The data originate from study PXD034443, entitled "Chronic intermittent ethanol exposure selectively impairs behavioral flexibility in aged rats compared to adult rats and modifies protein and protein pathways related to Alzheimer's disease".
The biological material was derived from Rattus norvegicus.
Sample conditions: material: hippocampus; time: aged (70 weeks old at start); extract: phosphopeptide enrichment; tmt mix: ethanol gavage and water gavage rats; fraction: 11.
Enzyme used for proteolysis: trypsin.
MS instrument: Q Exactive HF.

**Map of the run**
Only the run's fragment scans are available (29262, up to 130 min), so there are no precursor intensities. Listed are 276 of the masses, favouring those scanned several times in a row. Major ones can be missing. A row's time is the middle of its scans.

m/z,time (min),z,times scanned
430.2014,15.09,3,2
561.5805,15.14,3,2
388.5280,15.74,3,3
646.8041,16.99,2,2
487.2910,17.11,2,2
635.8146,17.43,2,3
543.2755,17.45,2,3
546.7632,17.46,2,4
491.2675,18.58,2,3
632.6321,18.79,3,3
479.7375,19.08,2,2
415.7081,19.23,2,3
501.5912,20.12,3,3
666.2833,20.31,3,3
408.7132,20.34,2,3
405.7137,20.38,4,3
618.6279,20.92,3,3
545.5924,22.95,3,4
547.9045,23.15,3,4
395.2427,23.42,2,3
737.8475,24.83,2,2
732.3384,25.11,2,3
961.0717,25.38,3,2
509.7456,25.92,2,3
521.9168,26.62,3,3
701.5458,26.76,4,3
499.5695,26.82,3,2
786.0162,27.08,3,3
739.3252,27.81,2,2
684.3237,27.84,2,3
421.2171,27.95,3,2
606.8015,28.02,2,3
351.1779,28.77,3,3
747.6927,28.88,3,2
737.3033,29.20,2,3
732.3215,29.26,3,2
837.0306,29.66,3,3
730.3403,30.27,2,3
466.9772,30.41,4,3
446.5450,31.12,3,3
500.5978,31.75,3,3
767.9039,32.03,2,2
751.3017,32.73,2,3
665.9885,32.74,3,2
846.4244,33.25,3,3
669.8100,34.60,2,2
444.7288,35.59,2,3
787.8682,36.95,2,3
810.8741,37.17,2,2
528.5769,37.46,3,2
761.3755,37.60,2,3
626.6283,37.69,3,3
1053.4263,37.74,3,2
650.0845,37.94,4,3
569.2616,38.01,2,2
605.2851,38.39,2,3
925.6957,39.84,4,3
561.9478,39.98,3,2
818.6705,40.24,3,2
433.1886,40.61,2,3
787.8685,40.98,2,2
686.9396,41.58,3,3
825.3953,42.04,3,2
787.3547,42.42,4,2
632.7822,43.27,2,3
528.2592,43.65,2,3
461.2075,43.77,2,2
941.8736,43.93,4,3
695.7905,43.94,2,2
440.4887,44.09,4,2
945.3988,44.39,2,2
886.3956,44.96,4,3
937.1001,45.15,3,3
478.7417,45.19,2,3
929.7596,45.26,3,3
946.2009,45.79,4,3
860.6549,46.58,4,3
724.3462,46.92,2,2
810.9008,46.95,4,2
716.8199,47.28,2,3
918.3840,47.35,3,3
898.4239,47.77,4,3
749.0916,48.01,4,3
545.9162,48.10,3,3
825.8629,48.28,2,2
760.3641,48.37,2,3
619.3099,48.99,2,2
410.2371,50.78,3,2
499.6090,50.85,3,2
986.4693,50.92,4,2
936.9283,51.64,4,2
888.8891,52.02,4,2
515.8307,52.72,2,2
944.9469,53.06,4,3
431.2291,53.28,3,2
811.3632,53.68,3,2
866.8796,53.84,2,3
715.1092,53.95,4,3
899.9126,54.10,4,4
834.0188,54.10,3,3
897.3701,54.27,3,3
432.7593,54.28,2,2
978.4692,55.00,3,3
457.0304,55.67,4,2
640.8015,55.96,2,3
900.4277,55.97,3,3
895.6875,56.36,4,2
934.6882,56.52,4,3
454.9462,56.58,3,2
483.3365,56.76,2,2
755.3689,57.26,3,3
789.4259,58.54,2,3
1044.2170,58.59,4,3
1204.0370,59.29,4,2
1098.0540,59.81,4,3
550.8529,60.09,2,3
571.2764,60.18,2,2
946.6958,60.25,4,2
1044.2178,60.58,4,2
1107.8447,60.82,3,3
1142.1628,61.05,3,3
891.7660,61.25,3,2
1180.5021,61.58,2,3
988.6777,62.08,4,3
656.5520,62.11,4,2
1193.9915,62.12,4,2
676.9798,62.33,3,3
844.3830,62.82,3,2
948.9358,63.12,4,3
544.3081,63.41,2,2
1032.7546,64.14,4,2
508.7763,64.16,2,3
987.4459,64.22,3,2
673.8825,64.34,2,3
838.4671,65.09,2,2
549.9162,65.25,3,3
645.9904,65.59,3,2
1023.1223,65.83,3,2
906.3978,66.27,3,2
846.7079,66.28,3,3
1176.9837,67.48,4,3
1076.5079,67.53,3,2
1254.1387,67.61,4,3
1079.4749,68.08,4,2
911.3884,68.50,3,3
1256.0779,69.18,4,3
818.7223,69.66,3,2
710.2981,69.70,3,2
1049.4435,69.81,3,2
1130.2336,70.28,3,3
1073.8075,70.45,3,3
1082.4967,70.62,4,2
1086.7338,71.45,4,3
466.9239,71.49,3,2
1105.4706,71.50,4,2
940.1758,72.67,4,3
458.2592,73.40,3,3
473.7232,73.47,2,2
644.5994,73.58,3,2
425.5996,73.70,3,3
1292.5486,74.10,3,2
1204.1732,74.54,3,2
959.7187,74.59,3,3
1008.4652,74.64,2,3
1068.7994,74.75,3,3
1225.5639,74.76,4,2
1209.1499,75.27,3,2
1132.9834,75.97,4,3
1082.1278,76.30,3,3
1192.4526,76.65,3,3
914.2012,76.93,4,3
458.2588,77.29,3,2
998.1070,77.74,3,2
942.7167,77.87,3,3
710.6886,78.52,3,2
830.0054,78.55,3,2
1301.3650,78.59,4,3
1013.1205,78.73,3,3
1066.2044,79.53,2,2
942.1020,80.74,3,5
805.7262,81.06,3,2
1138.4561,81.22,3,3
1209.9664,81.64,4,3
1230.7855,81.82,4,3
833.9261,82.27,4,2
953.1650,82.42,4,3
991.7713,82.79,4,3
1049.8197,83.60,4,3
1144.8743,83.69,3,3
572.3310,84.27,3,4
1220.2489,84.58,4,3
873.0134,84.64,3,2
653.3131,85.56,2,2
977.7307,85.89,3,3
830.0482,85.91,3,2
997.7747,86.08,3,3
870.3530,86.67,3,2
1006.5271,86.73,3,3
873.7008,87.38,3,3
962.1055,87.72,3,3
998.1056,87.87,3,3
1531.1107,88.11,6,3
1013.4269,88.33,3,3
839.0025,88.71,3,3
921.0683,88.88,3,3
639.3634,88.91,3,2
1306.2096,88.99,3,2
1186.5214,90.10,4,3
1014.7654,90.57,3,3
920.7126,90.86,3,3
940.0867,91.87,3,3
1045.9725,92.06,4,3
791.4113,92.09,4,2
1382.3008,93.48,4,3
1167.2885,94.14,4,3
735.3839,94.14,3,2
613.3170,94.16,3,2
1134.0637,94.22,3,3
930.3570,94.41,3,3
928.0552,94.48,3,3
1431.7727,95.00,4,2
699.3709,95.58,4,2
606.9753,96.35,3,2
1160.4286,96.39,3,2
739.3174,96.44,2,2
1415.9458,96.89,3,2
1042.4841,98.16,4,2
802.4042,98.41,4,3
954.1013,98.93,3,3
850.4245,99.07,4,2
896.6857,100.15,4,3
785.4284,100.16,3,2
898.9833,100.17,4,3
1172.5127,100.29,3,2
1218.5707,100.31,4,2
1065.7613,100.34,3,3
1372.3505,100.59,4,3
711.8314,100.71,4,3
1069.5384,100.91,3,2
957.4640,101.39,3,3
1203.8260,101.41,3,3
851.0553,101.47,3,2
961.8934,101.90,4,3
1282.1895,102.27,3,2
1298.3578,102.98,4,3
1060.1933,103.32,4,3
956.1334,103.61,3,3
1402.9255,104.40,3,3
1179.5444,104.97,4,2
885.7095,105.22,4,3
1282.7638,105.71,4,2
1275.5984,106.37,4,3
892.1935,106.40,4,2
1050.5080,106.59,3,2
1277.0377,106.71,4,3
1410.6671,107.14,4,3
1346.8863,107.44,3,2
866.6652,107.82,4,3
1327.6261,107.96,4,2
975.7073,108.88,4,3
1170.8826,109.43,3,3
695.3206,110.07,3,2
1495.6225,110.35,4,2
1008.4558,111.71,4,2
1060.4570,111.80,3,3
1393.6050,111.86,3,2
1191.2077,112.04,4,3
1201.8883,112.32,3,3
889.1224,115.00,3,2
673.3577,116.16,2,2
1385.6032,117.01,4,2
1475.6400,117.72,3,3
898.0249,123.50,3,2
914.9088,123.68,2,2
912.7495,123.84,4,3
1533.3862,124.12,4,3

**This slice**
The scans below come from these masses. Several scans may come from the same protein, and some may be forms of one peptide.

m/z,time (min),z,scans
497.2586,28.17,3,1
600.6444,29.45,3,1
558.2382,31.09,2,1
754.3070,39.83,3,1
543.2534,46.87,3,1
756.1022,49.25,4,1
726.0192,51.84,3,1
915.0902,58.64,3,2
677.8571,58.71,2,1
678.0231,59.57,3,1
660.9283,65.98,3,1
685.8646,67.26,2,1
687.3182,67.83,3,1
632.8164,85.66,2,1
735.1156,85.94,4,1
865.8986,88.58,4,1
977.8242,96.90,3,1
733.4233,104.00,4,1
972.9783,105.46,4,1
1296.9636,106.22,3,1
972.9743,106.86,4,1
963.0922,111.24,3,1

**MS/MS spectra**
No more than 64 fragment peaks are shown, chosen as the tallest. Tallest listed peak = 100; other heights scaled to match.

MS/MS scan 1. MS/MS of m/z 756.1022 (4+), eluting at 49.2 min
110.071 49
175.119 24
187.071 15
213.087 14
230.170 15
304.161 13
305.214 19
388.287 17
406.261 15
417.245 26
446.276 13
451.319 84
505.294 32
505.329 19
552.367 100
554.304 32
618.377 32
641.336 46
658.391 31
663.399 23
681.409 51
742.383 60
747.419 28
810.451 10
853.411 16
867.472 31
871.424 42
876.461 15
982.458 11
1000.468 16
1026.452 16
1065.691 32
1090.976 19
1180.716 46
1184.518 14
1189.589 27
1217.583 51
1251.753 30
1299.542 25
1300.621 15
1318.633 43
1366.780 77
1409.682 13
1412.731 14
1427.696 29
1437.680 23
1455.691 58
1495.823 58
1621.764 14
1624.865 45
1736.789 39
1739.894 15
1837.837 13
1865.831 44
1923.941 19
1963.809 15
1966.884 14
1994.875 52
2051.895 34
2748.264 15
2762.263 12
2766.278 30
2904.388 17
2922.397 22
Possible sequences:
#1 (tmtpro)-TVQK(tmtpro)DADEEDS(ph)DEETSHLER (confident)
Identified fragments: y1 (175.119); y2 (304.161); y3 (417.245); y4 (554.304); y5 (641.336); y6 (742.383); y7 (871.424); y8 (1000.468); b1 (406.261); b2 (505.329); b4 (1065.691); b5 (1180.716); b6 (1251.753); b7 (1366.780); b8 (1495.823); b9 (1624.865); b10 (1739.894); y7-H2O (853.411); y8-H2O (982.458); y10-H3PO4 (1184.518); y11-H3PO4 (1299.542); b12-H3PO4 (1923.941); imm(H) (110.071); tag ion (305.214)

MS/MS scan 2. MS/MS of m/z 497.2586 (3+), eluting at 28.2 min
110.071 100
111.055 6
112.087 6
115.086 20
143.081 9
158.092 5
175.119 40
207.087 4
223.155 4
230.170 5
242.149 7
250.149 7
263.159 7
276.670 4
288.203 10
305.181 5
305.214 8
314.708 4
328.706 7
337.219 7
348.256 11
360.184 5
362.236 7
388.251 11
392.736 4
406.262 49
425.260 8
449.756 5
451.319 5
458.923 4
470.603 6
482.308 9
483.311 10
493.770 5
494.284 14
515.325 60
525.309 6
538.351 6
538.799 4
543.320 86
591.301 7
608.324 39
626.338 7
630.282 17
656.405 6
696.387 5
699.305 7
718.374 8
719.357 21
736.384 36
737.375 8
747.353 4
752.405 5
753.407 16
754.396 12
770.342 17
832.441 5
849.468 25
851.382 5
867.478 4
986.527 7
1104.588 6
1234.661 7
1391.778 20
Possible sequences:
#1 (tmtpro)-THLQNS(ph)HLR (confident)
Identified fragments: y1 (175.119); y2 (288.203); y3 (425.260); b1 (406.262); b2 (543.320); b3 (656.405); b3²⁺ (328.706); b4²⁺ (392.736); b5²⁺ (449.756); y1-NH3 (158.092); y4-H3PO4 (494.284); y5-H3PO4 (608.324); y6-H3PO4 (736.384); y7-H3PO4 (849.468); y8-H3PO4 (986.527); y8-H3PO4²⁺ (493.770); b2-H2O (525.309); b2-H2O²⁺ (263.159); b7-H3PO4 (1104.588); a2 (515.325); internal-LQ (242.149); imm(H) (110.071); imm(R-NH3) (112.087); tag ion (305.214)

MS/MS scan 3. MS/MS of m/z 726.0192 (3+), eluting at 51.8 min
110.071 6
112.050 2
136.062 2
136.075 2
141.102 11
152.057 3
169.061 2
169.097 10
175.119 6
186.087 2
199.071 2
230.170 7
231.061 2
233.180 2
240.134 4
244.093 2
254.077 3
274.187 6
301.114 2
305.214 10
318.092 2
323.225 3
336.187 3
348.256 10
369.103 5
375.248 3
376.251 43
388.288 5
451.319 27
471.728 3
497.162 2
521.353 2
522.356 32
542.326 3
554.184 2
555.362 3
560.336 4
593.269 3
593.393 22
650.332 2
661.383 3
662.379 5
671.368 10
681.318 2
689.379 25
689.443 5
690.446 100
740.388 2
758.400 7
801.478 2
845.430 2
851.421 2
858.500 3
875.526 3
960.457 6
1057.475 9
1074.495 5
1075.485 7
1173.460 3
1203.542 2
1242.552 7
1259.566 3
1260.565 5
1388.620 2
Possible sequences:
#1 (tmtpro)-APSES(ph)SDDQGQPAAK(tmtpro) (likely)
#2 (tmtpro)-APSESS(ph)DDQGQPAAK(tmtpro) (unlikely)
The site of the modification is ambiguous.
Identified fragments (top candidate): y1 (451.319); y2 (522.356); y3 (593.393); y4 (690.446); y6 (875.526); b1 (376.251); b3 (560.336); b4 (689.379); b8 (1173.460); y5-NH3 (801.478); y6-NH3 (858.500); b3-H2O (542.326); b4-H2O (671.368); b5-H3PO4 (758.400); b6-H3PO4 (845.430); b7-H3PO4 (960.457); b8-H3PO4 (1075.485); b9-H3PO4 (1203.542); b10-H3PO4 (1260.565); b11-H3PO4 (1388.620); a1 (348.256); a4 (661.383); internal-PA-CO (141.102); internal-PA (169.097); internal-QG (186.087); internal-DD (231.061); internal-PAA (240.134); internal-DQ (244.093); internal-DQG (301.114); internal-SDD (318.092); tag ion (305.214)

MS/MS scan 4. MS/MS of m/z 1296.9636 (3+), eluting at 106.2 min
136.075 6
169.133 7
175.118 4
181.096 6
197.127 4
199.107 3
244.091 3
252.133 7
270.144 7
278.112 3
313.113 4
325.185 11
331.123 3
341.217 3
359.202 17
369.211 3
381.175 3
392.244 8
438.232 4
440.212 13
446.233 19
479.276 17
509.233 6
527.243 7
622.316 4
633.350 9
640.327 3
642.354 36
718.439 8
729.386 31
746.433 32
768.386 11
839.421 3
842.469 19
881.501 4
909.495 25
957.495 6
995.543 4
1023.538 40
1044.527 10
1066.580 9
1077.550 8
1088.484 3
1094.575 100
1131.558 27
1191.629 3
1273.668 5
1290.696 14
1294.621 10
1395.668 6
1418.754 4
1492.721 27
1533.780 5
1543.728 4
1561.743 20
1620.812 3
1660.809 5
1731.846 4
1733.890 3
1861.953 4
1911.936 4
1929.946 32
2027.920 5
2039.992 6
Possible sequences:
#1 (tmtpro)-SSPGLYNAPVQDSLQPTAVS(ph)PTYSSDISPVSPSR (confident)
Identified fragments: y1 (175.118); y3 (359.202); y4 (446.233); y6 (642.354); y7 (729.386); y8 (842.469); y9 (957.495); y10 (1044.527); y11 (1131.558); y12 (1294.621); y13 (1395.668); y14 (1492.721); y19 (2027.920); b1 (392.244); b2 (479.276); b4 (633.350); b5 (746.433); b6 (909.495); b7 (1023.538); b8 (1094.575); b9 (1191.629); b10 (1290.696); b11 (1418.754); b12 (1533.780); b13 (1620.812); b14 (1733.890); b15 (1861.953); y15-H3PO4 (1561.743); y16-H3PO4 (1660.809); y17-H3PO4 (1731.846); y19-H3PO4 (1929.946); b8-NH3 (1077.550); b10-NH3 (1273.668); a5 (718.439); a6 (881.501); a7 (995.543); a8 (1066.580); internal-PV-CO (169.133); internal-PT-H2O (181.096); internal-PV (197.127); internal-PT (199.107); internal-QD (244.091); internal-PTA-H2O (252.133); internal-PTA (270.144); internal-YN (278.112); internal-QDS-H2O (313.113); internal-PVQ (325.185); internal-QDS (331.123); internal-PTAV (369.211); internal-PVQD (440.212); internal-PVQDS (527.243); internal-PVQDSL (640.327); imm(Y) (136.075)

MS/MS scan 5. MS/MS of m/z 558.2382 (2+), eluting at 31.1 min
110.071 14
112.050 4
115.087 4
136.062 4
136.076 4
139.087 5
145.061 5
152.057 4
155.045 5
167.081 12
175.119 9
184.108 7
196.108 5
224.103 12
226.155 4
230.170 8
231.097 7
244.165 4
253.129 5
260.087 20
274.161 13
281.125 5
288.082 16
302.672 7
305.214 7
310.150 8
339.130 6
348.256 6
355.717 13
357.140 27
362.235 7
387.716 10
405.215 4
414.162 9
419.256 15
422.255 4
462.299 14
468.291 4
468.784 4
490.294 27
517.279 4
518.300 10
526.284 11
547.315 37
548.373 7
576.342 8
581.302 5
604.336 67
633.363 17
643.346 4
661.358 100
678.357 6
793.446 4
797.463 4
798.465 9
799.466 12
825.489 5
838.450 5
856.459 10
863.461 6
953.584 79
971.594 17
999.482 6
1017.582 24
Possible sequences:
#1 (tmtpro)-GGAGGGPS(ph)GD (confident)
Identified fragments: b1 (362.235); b2 (419.256); b3 (490.294); b4 (547.315); b5 (604.336); b6 (661.358); y3-H3PO4 (260.087); y4-H3PO4 (357.140); y5-H3PO4 (414.162); b6-H2O (643.346); a3 (462.299); a5 (576.342); a6 (633.363); tag ion (305.214)

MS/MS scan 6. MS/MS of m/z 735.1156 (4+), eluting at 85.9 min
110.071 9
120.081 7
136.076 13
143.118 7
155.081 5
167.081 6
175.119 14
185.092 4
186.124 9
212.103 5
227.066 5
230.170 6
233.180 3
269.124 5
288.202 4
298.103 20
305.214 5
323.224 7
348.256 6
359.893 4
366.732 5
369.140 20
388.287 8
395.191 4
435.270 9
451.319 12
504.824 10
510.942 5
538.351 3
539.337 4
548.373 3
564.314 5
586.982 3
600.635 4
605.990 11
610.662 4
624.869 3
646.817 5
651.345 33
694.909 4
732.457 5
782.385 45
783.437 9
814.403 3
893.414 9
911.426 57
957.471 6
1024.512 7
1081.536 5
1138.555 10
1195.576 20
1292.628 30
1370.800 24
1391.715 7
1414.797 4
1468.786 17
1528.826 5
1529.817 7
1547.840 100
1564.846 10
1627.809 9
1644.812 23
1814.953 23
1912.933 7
Possible sequences:
#1 (tmtpro)-RK(tmtpro)DS(ph)NGPSDPGGGIEMSEFIR (confident)
Identified fragments: y1 (175.119); y2 (288.202); y3 (435.270); y4 (564.314); y5 (651.345); y6 (782.385); y7 (911.426); y8 (1024.512); y9 (1081.536); y10 (1138.555); y11 (1195.576); y12 (1292.628); y12²⁺ (646.817); b3²⁺ (504.824); b11³⁺ (600.635); b13²⁺ (957.471); y7-H2O (893.414); b4-H3PO4²⁺ (539.337); b6-H3PO4²⁺ (624.869); b9-H3PO4 (1547.840); b9-H2O (1627.809); b9-H2O²⁺ (814.403); internal-GP (155.081); internal-PS-H2O (167.081); internal-PS (185.092); internal-PGG (212.103); internal-NGP (269.124); imm(F) (120.081); tag ion (305.214)

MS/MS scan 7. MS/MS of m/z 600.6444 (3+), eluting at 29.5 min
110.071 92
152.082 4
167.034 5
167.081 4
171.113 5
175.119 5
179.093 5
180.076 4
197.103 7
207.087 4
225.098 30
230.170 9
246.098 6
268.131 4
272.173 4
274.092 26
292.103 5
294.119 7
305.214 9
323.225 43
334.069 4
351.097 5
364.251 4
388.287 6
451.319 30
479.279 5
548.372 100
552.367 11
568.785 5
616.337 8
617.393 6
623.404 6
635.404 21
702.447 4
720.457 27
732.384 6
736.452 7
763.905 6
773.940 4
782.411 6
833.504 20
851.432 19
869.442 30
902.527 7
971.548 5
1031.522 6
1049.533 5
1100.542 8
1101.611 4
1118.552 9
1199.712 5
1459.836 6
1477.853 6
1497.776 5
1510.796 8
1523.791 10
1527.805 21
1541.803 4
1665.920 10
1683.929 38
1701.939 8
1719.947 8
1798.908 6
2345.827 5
Possible sequences:
#1 (tmtpro)-HSSPSS(ph)PTSPK(tmtpro) (probable)
#2 (tmtpro)-HSSPS(ph)SPTSPK(tmtpro) (unlikely)
The site of the modification is ambiguous.
Identified fragments (top candidate): y1 (451.319); y2 (548.372); y3 (635.404); y4 (736.452); y5 (833.504); b3 (616.337); y3-H2O (617.393); y6-H3PO4 (902.527); b5-H2O (782.411); b6-H3PO4 (869.442); imm(H) (110.071); tag ion (305.214)

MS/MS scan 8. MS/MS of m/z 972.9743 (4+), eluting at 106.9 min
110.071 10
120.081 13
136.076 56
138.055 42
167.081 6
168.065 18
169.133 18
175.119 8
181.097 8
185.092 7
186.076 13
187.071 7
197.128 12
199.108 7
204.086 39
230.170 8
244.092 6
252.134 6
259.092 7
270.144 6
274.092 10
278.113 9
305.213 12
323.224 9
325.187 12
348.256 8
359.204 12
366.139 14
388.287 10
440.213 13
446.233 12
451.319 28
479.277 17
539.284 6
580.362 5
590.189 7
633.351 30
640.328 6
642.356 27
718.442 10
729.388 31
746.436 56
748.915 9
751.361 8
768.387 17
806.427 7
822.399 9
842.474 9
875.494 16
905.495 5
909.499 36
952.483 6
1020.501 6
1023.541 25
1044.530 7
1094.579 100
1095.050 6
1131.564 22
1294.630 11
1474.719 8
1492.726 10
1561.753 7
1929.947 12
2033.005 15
The same neutral mass as scan 4, at another charge. Shared peaks include that scan's y4, y6, y7, y8, y10, y11, y12 and y14.
Possible sequences:
#1 (tmtpro)-SSPGLYNAPVQDSLQPTAVS(ph)PTYSSDISPVSPSR (likely)
#2 (tmtpro)-SSPGLYNAPVQDS(ph)LQPTAVSPTYSSDISPVSPSR (unlikely)
The site of the modification is ambiguous.
Identified fragments (top candidate): y1 (175.119); y3 (359.204); y4 (446.233); y6 (642.356); y7 (729.388); y8 (842.474); y10 (1044.530); y11 (1131.564); y12 (1294.630); y14 (1492.726); b2 (479.277); b4 (633.351); b5 (746.436); b6 (909.499); b7 (1023.541); b8 (1094.579); y14-H2O (1474.719); y15-H3PO4 (1561.753); y19-H3PO4 (1929.947); a5 (718.442); internal-SP-H2O (167.081); internal-PV-CO (169.133); internal-PT-H2O (181.097); internal-SP (185.092); internal-PV (197.128); internal-PT (199.108); internal-QD (244.092); internal-PTA-H2O (252.134); internal-PTA (270.144); internal-YN (278.113); internal-PVQ (325.187); internal-PVQD (440.213); internal-PVQDSL (640.328); imm(Y) (136.076); tag ion (305.213)

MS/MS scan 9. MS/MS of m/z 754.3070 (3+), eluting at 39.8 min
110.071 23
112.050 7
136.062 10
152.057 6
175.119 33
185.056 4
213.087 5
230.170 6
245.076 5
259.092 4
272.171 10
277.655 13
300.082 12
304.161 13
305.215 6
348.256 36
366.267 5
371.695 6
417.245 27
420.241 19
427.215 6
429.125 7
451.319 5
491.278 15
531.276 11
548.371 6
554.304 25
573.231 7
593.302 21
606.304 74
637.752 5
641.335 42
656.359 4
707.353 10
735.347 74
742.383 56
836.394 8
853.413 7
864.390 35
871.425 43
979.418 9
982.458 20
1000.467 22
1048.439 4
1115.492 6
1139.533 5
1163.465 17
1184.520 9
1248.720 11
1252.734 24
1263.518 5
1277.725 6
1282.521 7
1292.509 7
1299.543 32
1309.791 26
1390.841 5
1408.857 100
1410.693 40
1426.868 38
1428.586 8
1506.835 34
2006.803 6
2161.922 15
Against scan 1, this peptide measures about 760.48 Da lighter. The peaks in common include scan 1's y1, y2, y3, y4, y5, y6, y7 and y8. Shifted by that mass: scan 1's b5 to 420.241 (b1 here), b6 to 491.278 (b2 here), b7 to 606.304 (b3 here), b8 to 735.347 (b4 here), b9 to 864.390 (b5 here).
Possible sequences:
#1 (tmtpro)-DADEEDS(ph)DEETSHLER (confident)
Identified fragments: y1 (175.119); y2 (304.161); y3 (417.245); y4 (554.304); y4²⁺ (277.655); y5 (641.335); y6 (742.383); y6²⁺ (371.695); y7 (871.425); y8 (1000.467); y9 (1115.492); b1 (420.241); b2 (491.278); b3 (606.304); b4 (735.347); b5 (864.390); b6 (979.418); y7-H2O (853.413); y7-H2O²⁺ (427.215); y8-H2O (982.458); y10-H3PO4 (1184.520); y11-H3PO4 (1299.543); y12-H3PO4 (1428.586); b7-H3PO4 (1048.439); b8-H3PO4 (1163.465); b9-H3PO4 (1292.509); a4 (707.353); a5 (836.394); internal-DE (245.076); internal-EE (259.092); imm(H) (110.071); tag ion (305.215)

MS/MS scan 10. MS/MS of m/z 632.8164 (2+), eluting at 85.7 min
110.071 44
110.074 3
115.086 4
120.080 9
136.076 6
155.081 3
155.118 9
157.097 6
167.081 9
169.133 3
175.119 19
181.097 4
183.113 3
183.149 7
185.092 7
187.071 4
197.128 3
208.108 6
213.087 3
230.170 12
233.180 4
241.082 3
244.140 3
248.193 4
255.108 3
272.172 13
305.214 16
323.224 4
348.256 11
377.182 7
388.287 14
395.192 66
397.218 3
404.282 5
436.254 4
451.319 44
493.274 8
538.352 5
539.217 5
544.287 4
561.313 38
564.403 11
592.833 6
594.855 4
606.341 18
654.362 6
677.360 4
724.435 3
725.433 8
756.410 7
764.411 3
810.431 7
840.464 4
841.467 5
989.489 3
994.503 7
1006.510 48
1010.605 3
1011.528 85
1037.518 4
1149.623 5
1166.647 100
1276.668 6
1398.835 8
Possible sequences:
#1 (tmtpro)-VSDFGLS(ph)R (probable)
Identified fragments: y1 (175.119); b1 (404.282); b3 (606.341); b5 (810.431); y2-H3PO4 (244.140); y5-H3PO4 (561.313); imm(F) (120.080); tag ion (305.214)

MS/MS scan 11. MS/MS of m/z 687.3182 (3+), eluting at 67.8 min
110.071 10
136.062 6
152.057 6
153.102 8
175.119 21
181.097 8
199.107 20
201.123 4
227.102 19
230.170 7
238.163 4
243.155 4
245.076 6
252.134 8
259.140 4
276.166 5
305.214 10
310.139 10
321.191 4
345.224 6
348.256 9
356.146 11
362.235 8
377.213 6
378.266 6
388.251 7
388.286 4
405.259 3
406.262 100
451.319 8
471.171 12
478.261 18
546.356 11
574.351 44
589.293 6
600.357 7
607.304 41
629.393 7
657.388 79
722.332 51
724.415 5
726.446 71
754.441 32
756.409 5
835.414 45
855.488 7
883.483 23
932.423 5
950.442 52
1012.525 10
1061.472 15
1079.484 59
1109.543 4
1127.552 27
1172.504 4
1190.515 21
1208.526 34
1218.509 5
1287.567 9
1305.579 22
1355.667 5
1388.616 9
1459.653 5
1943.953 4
Possible sequences:
#1 (tmtpro)-TPAT(ph)PEEDLDETTTR (confident)
Identified fragments: y1 (175.119); y2 (276.166); y3 (377.213); y4 (478.261); y5 (607.304); y6 (722.332); y7 (835.414); y8 (950.442); y9 (1079.484); y10 (1208.526); y11 (1305.579); b1 (406.262); b3 (574.351); y2-NH3 (259.140); y5-H2O (589.293); y8-H2O (932.423); y9-H2O (1061.472); y10-H2O (1190.515); y11-H2O (1287.567); y12-H3PO4 (1388.616); y13-H3PO4 (1459.653); b4-H3PO4 (657.388); b5-H3PO4 (754.441); b6-H3PO4 (883.483); b7-H3PO4 (1012.525); b8-H3PO4 (1127.552); b10-H3PO4 (1355.667); a1 (378.266); a3 (546.356); internal-PE-CO (199.107); internal-PE (227.102); internal-ED (245.076); internal-PEE (356.146); internal-PEED (471.171); tag ion (305.214)

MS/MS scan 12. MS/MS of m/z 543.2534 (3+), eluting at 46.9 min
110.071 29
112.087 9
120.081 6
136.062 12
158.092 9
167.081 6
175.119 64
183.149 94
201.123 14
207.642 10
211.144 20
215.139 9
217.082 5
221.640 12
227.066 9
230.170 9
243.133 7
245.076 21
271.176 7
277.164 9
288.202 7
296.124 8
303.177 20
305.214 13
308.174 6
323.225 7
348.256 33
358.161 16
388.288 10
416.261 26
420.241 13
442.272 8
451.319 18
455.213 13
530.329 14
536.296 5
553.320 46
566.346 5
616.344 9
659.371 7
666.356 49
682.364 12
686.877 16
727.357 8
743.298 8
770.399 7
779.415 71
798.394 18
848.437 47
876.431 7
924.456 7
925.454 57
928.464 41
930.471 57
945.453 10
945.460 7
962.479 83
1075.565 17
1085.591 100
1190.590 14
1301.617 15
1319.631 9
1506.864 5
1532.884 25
Possible sequences: not identified

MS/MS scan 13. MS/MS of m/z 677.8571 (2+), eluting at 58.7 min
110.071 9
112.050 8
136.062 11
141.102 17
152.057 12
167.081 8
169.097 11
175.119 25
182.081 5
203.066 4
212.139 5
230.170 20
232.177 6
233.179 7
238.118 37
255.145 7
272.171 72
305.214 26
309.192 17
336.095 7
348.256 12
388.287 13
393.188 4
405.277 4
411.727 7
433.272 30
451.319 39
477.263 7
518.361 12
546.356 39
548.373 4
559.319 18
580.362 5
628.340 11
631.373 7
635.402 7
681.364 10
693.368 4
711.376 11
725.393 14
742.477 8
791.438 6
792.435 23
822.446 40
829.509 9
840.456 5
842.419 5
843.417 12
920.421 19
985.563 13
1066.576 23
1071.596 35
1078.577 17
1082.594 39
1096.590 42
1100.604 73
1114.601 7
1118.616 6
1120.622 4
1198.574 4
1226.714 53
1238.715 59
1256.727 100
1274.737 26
Possible sequences:
#1 (tmtpro)-QIPVSSS(ph)PR (likely)
#2 (tmtpro)-QIPVSS(ph)SPR (unlikely)
The site of the modification is ambiguous.
Identified fragments (top candidate): y1 (175.119); y2 (272.171); b1 (433.272); b2 (546.356); b4 (742.477); b5 (829.509); y2-NH3 (255.145); y7-H3PO4 (711.376); b7-H3PO4 (985.563); a1 (405.277); a2 (518.361); tag ion (305.214)

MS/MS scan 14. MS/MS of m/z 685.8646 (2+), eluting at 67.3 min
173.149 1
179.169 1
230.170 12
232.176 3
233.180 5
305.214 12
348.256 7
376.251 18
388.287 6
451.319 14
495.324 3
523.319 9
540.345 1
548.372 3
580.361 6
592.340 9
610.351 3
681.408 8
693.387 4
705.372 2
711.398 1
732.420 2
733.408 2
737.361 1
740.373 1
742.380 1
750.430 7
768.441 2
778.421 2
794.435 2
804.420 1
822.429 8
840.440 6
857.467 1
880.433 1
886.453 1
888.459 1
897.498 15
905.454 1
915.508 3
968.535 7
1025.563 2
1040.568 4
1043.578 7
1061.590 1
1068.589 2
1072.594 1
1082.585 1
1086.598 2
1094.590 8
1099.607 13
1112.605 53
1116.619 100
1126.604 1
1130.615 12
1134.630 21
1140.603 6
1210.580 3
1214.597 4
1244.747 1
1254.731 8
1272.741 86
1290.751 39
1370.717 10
Possible sequences:
#1 (tmtpro)-AFSTEVQER (probable)
Identified fragments: b1 (376.251); b2 (523.319); b3 (610.351); b4 (711.398); b5 (840.440); b3-H2O (592.340); b4-H2O (693.387); b5-H2O (822.429); a1 (348.256); a2 (495.324); parent (1370.717); tag ion (305.214)

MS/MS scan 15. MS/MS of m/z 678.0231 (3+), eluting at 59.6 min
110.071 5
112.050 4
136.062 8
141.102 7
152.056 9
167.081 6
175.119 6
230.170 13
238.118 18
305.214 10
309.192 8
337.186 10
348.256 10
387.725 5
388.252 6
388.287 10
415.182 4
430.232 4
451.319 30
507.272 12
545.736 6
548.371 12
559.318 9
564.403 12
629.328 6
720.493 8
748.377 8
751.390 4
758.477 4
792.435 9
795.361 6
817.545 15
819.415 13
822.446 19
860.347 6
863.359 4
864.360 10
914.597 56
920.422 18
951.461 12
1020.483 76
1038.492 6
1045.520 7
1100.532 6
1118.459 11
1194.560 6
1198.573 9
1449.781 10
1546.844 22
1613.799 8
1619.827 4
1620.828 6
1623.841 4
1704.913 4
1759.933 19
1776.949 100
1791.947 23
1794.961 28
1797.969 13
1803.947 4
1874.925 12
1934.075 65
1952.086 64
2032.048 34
Possible sequences:
#1 (tmtpro)-SDC(cam)QRS(ph)PPGVLK(tmtpro) (confident)
Identified fragments: y1 (451.319); y2 (564.403); y4 (720.493); y5 (817.545); y6 (914.597); b2 (507.272); b4 (795.361); b5 (951.461); b6 (1118.459); b6-H3PO4 (1020.483); parent (2032.048); tag ion (305.214)

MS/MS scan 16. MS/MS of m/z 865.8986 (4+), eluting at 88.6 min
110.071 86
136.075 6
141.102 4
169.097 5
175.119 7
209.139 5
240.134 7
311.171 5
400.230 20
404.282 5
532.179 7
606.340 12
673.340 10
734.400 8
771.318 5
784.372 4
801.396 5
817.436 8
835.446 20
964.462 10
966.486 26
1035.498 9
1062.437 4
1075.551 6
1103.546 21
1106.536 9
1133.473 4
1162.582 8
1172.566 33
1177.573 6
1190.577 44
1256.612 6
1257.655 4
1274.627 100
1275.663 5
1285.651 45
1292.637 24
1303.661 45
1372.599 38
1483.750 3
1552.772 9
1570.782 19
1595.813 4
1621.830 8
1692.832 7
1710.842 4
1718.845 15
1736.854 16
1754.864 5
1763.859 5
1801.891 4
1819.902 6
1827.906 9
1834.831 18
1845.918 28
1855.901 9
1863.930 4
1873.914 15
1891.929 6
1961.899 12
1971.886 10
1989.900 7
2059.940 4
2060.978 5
Possible sequences:
#1 (tmtpro)-VSDQTMHSIPTS(ph)PSHVPAAAYQGFS(ph)PQR (likely)
#2 (tmtpro)-VSDQTMHSIPTSPS(ph)HVPAAAYQGFS(ph)PQR (unlikely)
#3 (tmtpro)-VSDQTMHSIPT(ph)SPSHVPAAAYQGFS(ph)PQR (unlikely)
The site of the modification is ambiguous.
Identified fragments (top candidate): y1 (175.119); y3 (400.230); y6 (771.318); y8 (1062.437); y9 (1133.473); y12 (1372.599); b1 (404.282); b3 (606.340); b4 (734.400); b5 (835.446); b6 (966.486); b7 (1103.546); b8 (1190.577); b9 (1303.661); b15 (1989.900); y6-H3PO4 (673.340); y7-H3PO4 (801.396); y8-H3PO4 (964.462); y9-H3PO4 (1035.498); y10-H3PO4 (1106.536); y11-H3PO4 (1177.573); y12-H3PO4 (1274.627); y19-H3PO4 (2059.940); b5-H2O (817.436); b8-H2O (1172.566); b9-H2O (1285.651); b11-H2O (1483.750); b12-H3PO4 (1570.782); b14-H3PO4 (1754.864); b14-H2O (1834.831); b15-H3PO4 (1891.929); b15-H2O (1971.886); a7 (1075.551); a8 (1162.582); a9 (1275.663); a15 (1961.899); internal-PA-CO (141.102); internal-PA (169.097); internal-PAA (240.134); internal-PAAA (311.171); imm(H) (110.071); imm(Y) (136.075)

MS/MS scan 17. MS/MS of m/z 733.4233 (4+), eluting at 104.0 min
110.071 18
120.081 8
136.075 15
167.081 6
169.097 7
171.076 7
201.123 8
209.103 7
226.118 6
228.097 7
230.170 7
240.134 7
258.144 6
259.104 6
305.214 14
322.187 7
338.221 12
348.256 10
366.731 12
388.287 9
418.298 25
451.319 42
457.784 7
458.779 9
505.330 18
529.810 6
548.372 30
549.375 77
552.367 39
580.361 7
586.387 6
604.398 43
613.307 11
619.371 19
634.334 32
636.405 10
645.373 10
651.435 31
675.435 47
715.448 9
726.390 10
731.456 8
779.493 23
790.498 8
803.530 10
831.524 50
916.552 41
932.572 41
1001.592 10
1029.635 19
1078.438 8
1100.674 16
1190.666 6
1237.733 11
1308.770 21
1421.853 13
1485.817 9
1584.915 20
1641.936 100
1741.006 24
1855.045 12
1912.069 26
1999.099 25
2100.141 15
Possible sequences:
#1 (tmtpro)-ISVAGVTSGNVGYLAHAIHQVTK(tmtpro) (confident)
Identified fragments: y1 (451.319); y2 (552.367); y3 (651.435); y4 (779.493); y5 (916.552); y5²⁺ (458.779); y6 (1029.635); y7 (1100.674); y8 (1237.733); y8²⁺ (619.371); y9 (1308.770); y10 (1421.853); y11 (1584.915); y12 (1641.936); y13 (1741.006); y14 (1855.045); y15 (1912.069); y16 (1999.099); y17 (2100.141); b1 (418.298); b2 (505.330); b3 (604.398); b4 (675.435); b6 (831.524); b7 (932.572); b10 (1190.666); b3-H2O (586.387); b8-H2O (1001.592); a6 (803.530); internal-VT (201.123); internal-AH (209.103); internal-SVA-H2O (240.134); internal-SVA (258.144); internal-SGN (259.104); internal-LAH (322.187); imm(H) (110.071); imm(Y) (136.075); tag ion (305.214)

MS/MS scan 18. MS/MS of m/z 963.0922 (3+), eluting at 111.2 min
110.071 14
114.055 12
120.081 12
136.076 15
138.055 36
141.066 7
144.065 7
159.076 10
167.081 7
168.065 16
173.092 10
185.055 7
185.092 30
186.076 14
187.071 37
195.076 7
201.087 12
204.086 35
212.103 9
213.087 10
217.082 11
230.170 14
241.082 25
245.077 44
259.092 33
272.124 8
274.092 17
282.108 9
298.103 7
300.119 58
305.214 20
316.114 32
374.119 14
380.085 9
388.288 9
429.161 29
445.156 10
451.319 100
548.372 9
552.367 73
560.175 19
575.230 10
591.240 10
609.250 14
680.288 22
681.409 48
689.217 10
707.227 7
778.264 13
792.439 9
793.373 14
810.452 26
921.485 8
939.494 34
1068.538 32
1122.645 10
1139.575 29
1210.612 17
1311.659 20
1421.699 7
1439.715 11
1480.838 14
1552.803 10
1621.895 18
Possible sequences:
#1 (ac)-AADEEPDS(ph)PTEALQTAAEEEETK(tmtpro) (probable)
#2 (ac)-AADEEPDSPT(ph)EALQTAAEEEETK(tmtpro) (unlikely)
The site of the modification is ambiguous.
Identified fragments (top candidate): y1 (451.319); y2 (552.367); y3 (681.409); y4 (810.452); y5 (939.494); y6 (1068.538); y7 (1139.575); y8 (1210.612); y9 (1311.659); y10 (1439.715); y11 (1552.803); b1 (114.055); b2 (185.092); b3 (300.119); b4 (429.161); y4-H2O (792.439); y5-H2O (921.485); y10-H2O (1421.699); b2-H2O (167.081); b3-H2O (282.108); a3 (272.124); internal-AD-CO (159.076); internal-TA (173.092); internal-AD (187.071); internal-EA (201.087); internal-PD (213.087); internal-DE-CO (217.082); internal-EE-H2O (241.082); internal-DE (245.077); internal-EE (259.092); internal-ADE-H2O (298.103); internal-ADE (316.114); internal-DEE (374.119); internal-PDS(ph) (380.085); internal-ADEE (445.156); internal-PDS(ph)PTE (707.227); tag ion (305.214)

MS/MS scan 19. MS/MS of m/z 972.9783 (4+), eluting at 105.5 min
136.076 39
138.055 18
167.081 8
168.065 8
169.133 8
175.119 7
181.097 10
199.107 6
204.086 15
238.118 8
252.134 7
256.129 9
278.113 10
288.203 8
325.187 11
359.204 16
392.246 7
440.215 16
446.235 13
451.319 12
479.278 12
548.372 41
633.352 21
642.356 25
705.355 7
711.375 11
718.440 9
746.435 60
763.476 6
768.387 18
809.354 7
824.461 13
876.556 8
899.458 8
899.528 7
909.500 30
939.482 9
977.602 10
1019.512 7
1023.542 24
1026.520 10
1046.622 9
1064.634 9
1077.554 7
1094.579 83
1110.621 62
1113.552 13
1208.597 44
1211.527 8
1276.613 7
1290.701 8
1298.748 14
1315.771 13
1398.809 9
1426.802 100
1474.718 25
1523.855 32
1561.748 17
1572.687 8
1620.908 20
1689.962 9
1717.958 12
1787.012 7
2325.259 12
The same neutral mass as scan 4, in a different charge state. A modification may sit on another residue here, which would move the fragments between the two sites. Shared peaks include scan 4's b6, b7, b8, b10, y1, y3, y4 and y6.
Possible sequences:
#1 (tmtpro)-SSPGLYNAPVQDSLQPTAVSPTYSSDIS(ph)PVSPSR (confident)
Identified fragments: y1 (175.119); y3 (359.204); y4 (446.235); y6 (642.356); y7 (809.354); y11 (1211.527); y14 (1572.687); b1 (392.246); b2 (479.278); b4 (633.352); b5 (746.435); b6 (909.500); b7 (1023.542); b8 (1094.579); b10 (1290.701); y7-H3PO4 (711.375); y8-H3PO4 (824.461); y9-H3PO4 (939.482); y10-H3PO4 (1026.520); y11-H3PO4 (1113.552); y12-H3PO4 (1276.613); y14-H3PO4 (1474.718); y15-H3PO4 (1561.748); b8-NH3 (1077.554); a5 (718.440); internal-PT-H2O (181.097); internal-PT (199.107); internal-YN (278.113); internal-PVQ (325.187); internal-PVQD (440.215); imm(Y) (136.076)

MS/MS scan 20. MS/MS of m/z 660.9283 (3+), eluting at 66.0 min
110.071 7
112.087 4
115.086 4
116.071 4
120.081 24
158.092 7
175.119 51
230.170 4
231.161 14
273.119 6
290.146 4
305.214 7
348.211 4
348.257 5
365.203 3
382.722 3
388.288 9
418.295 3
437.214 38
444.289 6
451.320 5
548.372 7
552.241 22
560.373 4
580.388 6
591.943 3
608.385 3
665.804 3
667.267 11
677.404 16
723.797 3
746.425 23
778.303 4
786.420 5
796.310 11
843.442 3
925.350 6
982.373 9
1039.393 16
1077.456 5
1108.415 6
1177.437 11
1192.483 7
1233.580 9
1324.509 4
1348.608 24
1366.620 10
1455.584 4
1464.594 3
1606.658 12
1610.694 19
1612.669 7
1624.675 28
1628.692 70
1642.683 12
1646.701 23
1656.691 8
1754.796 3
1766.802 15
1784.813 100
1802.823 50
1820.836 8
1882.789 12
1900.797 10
Possible sequences:
#1 (tmtpro)-RFS(ph)S(ph)GGEEDDFDR (confident)
Identified fragments: y1 (175.119); y2 (290.146); y3 (437.214); y4 (552.241); y5 (667.267); y6 (796.310); y7 (925.350); y8 (982.373); y9 (1039.393); b1²⁺ (231.161); b2 (608.385); y1-NH3 (158.092); y2-NH3 (273.119); y6-H2O (778.303); y10-H3PO4 (1108.415); b3-H3PO4 (677.404); b10-H3PO4²⁺ (723.797); a2 (580.388); imm(R-NH3) (112.087); imm(F) (120.081); tag ion (305.214)

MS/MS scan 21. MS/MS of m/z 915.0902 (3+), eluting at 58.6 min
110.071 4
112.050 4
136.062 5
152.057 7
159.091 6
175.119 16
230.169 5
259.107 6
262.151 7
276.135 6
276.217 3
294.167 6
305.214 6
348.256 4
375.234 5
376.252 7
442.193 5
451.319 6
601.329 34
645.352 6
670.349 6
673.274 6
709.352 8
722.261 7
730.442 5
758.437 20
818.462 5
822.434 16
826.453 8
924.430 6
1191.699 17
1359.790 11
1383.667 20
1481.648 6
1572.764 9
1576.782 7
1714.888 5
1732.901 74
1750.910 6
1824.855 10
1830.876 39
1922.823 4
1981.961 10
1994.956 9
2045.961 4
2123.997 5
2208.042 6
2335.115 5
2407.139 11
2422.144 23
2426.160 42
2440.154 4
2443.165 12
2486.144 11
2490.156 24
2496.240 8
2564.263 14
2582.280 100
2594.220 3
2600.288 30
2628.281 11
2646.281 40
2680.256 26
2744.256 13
Possible sequences:
#1 (tmtpro)-AM(ox)EGIPTQDSQPEDRS(ph)PELSR (probable)
Identified fragments: y1 (175.119); y2 (262.151); y3 (375.234); y5 (601.329); y7 (924.430); b1 (376.252); b4 (709.352); b5 (822.434); y6-H3PO4 (670.349); y7-H3PO4 (826.453); b4-CH4SO (645.352); b5-CH4SO (758.437); a1 (348.256); tag ion (305.214)

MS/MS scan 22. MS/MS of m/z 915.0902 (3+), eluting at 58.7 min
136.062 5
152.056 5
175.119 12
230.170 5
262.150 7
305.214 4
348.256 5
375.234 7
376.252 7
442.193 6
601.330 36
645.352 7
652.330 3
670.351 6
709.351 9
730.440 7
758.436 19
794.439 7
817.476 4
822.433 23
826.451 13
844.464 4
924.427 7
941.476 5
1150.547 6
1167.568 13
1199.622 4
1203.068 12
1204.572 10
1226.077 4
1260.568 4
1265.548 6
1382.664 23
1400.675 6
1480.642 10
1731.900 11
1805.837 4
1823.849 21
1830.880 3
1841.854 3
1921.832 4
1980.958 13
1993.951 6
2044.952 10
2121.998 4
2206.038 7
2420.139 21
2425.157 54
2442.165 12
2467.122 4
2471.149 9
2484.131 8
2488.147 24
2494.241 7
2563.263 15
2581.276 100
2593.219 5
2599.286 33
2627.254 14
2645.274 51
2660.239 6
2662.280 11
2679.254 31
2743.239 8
The same precursor as scan 21 and at about the same time. The peaks in common include scan 21's b1, b4, b5, y1, y2, y3, y5 and y7.
Possible sequences:
#1 (tmtpro)-AM(ox)EGIPTQDSQPEDRS(ph)PELSR (confident)
Identified fragments: y1 (175.119); y2 (262.150); y3 (375.234); y5 (601.330); y7 (924.427); y10 (1265.548); y12 (1480.642); y16 (1921.832); b1 (376.252); b3 (652.330); b4 (709.351); b5 (822.433); y6-H3PO4 (670.351); y7-H3PO4 (826.451); y8-H3PO4 (941.476); y10-H3PO4 (1167.568); y12-H3PO4 (1382.664); y16-H3PO4 (1823.849); y18-H3PO4 (1993.951); b4-CH4SO (645.352); b5-CH4SO (758.436); b9-CH4SO (1199.622); b16-H3PO4 (2044.952); b20-H3PO4 (2471.149); a1 (348.256); a5 (794.439); parent (2743.239); internal-PTQD (442.193); tag ion (305.214)

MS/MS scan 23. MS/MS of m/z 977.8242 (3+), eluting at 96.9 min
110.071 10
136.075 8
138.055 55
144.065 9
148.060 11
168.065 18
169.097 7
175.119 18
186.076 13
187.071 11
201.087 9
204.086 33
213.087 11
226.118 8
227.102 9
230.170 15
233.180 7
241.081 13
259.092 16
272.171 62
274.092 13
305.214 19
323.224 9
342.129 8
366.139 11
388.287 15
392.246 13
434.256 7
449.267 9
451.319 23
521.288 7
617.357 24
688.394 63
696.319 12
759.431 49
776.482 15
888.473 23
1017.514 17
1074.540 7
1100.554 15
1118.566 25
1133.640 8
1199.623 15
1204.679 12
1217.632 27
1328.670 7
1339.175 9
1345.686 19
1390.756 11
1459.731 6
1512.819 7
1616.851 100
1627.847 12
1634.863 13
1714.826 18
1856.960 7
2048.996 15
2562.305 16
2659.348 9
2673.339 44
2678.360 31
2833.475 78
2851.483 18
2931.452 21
Possible sequences:
#1 (tmtpro)-SGPAAAEETVPEWASC(cam)LK(tmtpro)S(ph)PR (probable)
Identified fragments: y1 (175.119); y2 (272.171); y11 (1714.826); b1 (392.246); b2 (449.267); b4 (617.357); b5 (688.394); b6 (759.431); b7 (888.473); b8 (1017.514); b9 (1118.566); b10 (1217.632); y7-H3PO4 (1133.640); y8-H3PO4 (1204.679); y9-H3PO4 (1390.756); y11-H3PO4 (1616.851); b9-H2O (1100.554); b10-H2O (1199.623); b19-H3PO4 (2562.305); b20-H3PO4 (2659.348); parent (2931.452); internal-PA (169.097); internal-AE (201.087); internal-GPA (226.118); internal-PE (227.102); internal-EE-H2O (241.081); internal-EE (259.092); tag ion (305.214)

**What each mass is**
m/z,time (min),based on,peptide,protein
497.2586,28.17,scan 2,(tmtpro)-THLQNS(ph)HLR,Epha6
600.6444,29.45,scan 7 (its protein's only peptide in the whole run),(tmtpro)-HSSPSS(ph)PTSPK(tmtpro) (site uncertain),Cdk14 (rests on one peptide)
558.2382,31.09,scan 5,(tmtpro)-GGAGGGPS(ph)GD,Nrgn
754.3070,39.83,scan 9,(tmtpro)-DADEEDS(ph)DEETSHLER,Mtres1
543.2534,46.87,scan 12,unknown,-
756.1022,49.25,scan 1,(tmtpro)-TVQK(tmtpro)DADEEDS(ph)DEETSHLER,Mtres1
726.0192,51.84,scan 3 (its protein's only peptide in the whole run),(tmtpro)-APSES(ph)SDDQGQPAAK(tmtpro) (site uncertain),Igsf9b (rests on one peptide)
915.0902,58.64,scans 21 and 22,(tmtpro)-AM(ox)EGIPTQDSQPEDRS(ph)PELSR,Trafd1
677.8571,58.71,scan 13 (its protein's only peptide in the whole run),(tmtpro)-QIPVSSS(ph)PR (site uncertain),Tmem88 (rests on one peptide)
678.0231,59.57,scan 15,(tmtpro)-SDC(cam)QRS(ph)PPGVLK(tmtpro),Trafd1
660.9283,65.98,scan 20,(tmtpro)-RFS(ph)S(ph)GGEEDDFDR,"Similar to mKIAA0843 protein (Predicted), isoform CRA_a (A6IXJ2)"
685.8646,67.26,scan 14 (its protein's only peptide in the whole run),(tmtpro)-AFSTEVQER,Arhgef40 (rests on one peptide)
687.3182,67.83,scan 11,(tmtpro)-TPAT(ph)PEEDLDETTTR,Jakmip1
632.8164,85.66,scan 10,(tmtpro)-VSDFGLS(ph)R,Epha6 (or a close relative)
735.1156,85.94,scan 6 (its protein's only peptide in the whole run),(tmtpro)-RK(tmtpro)DS(ph)NGPSDPGGGIEMSEFIR,Pcnx1 (rests on one peptide)
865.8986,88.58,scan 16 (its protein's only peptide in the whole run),(tmtpro)-VSDQTMHSIPTS(ph)PSHVPAAAYQGFS(ph)PQR (site uncertain),Plekha5 (rests on one peptide)
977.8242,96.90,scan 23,(tmtpro)-SGPAAAEETVPEWASC(cam)LK(tmtpro)S(ph)PR,Synpo
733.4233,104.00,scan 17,(tmtpro)-ISVAGVTSGNVGYLAHAIHQVTK(tmtpro),Got2
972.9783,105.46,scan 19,(tmtpro)-SSPGLYNAPVQDSLQPTAVSPTYSSDIS(ph)PVSPSR,Synpo
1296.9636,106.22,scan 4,(tmtpro)-SSPGLYNAPVQDSLQPTAVS(ph)PTYSSDISPVSPSR,Synpo
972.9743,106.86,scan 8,(tmtpro)-SSPGLYNAPVQDSLQPTAVS(ph)PTYSSDISPVSPSR (site uncertain),Synpo
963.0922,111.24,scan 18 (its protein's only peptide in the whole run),(ac)-AADEEPDS(ph)PTEALQTAAEEEETK(tmtpro) (site uncertain),Ddx47 (rests on one peptide)

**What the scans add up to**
- Scans 1 and 9: 2 peptides of Mitochondrial transcription rescue factor 1 (Mtres1, A0A8I6A8Y4). These scans cover residues 112-131 of its 256 residues.
- Scans 2 and 10: 2 peptides of Ephrin type-A receptor 6 (Epha6, P54758). These scans cover residues 590-598 and 813-820 of its 1035 residues. 1 of the peptides could also come from a close relative.
- Scans 4, 8, 19 and 23: 2 peptides of Synaptopodin (Synpo, Q9Z327). These scans cover residues 673-693 and 865-898 of its 931 residues.
- Scans 15, 21 and 22: 2 peptides of TRAF-type zinc finger domain-containing protein 1 (Trafd1, Q99MM4). These scans cover residues 400-420 and 472-483 of its 576 residues.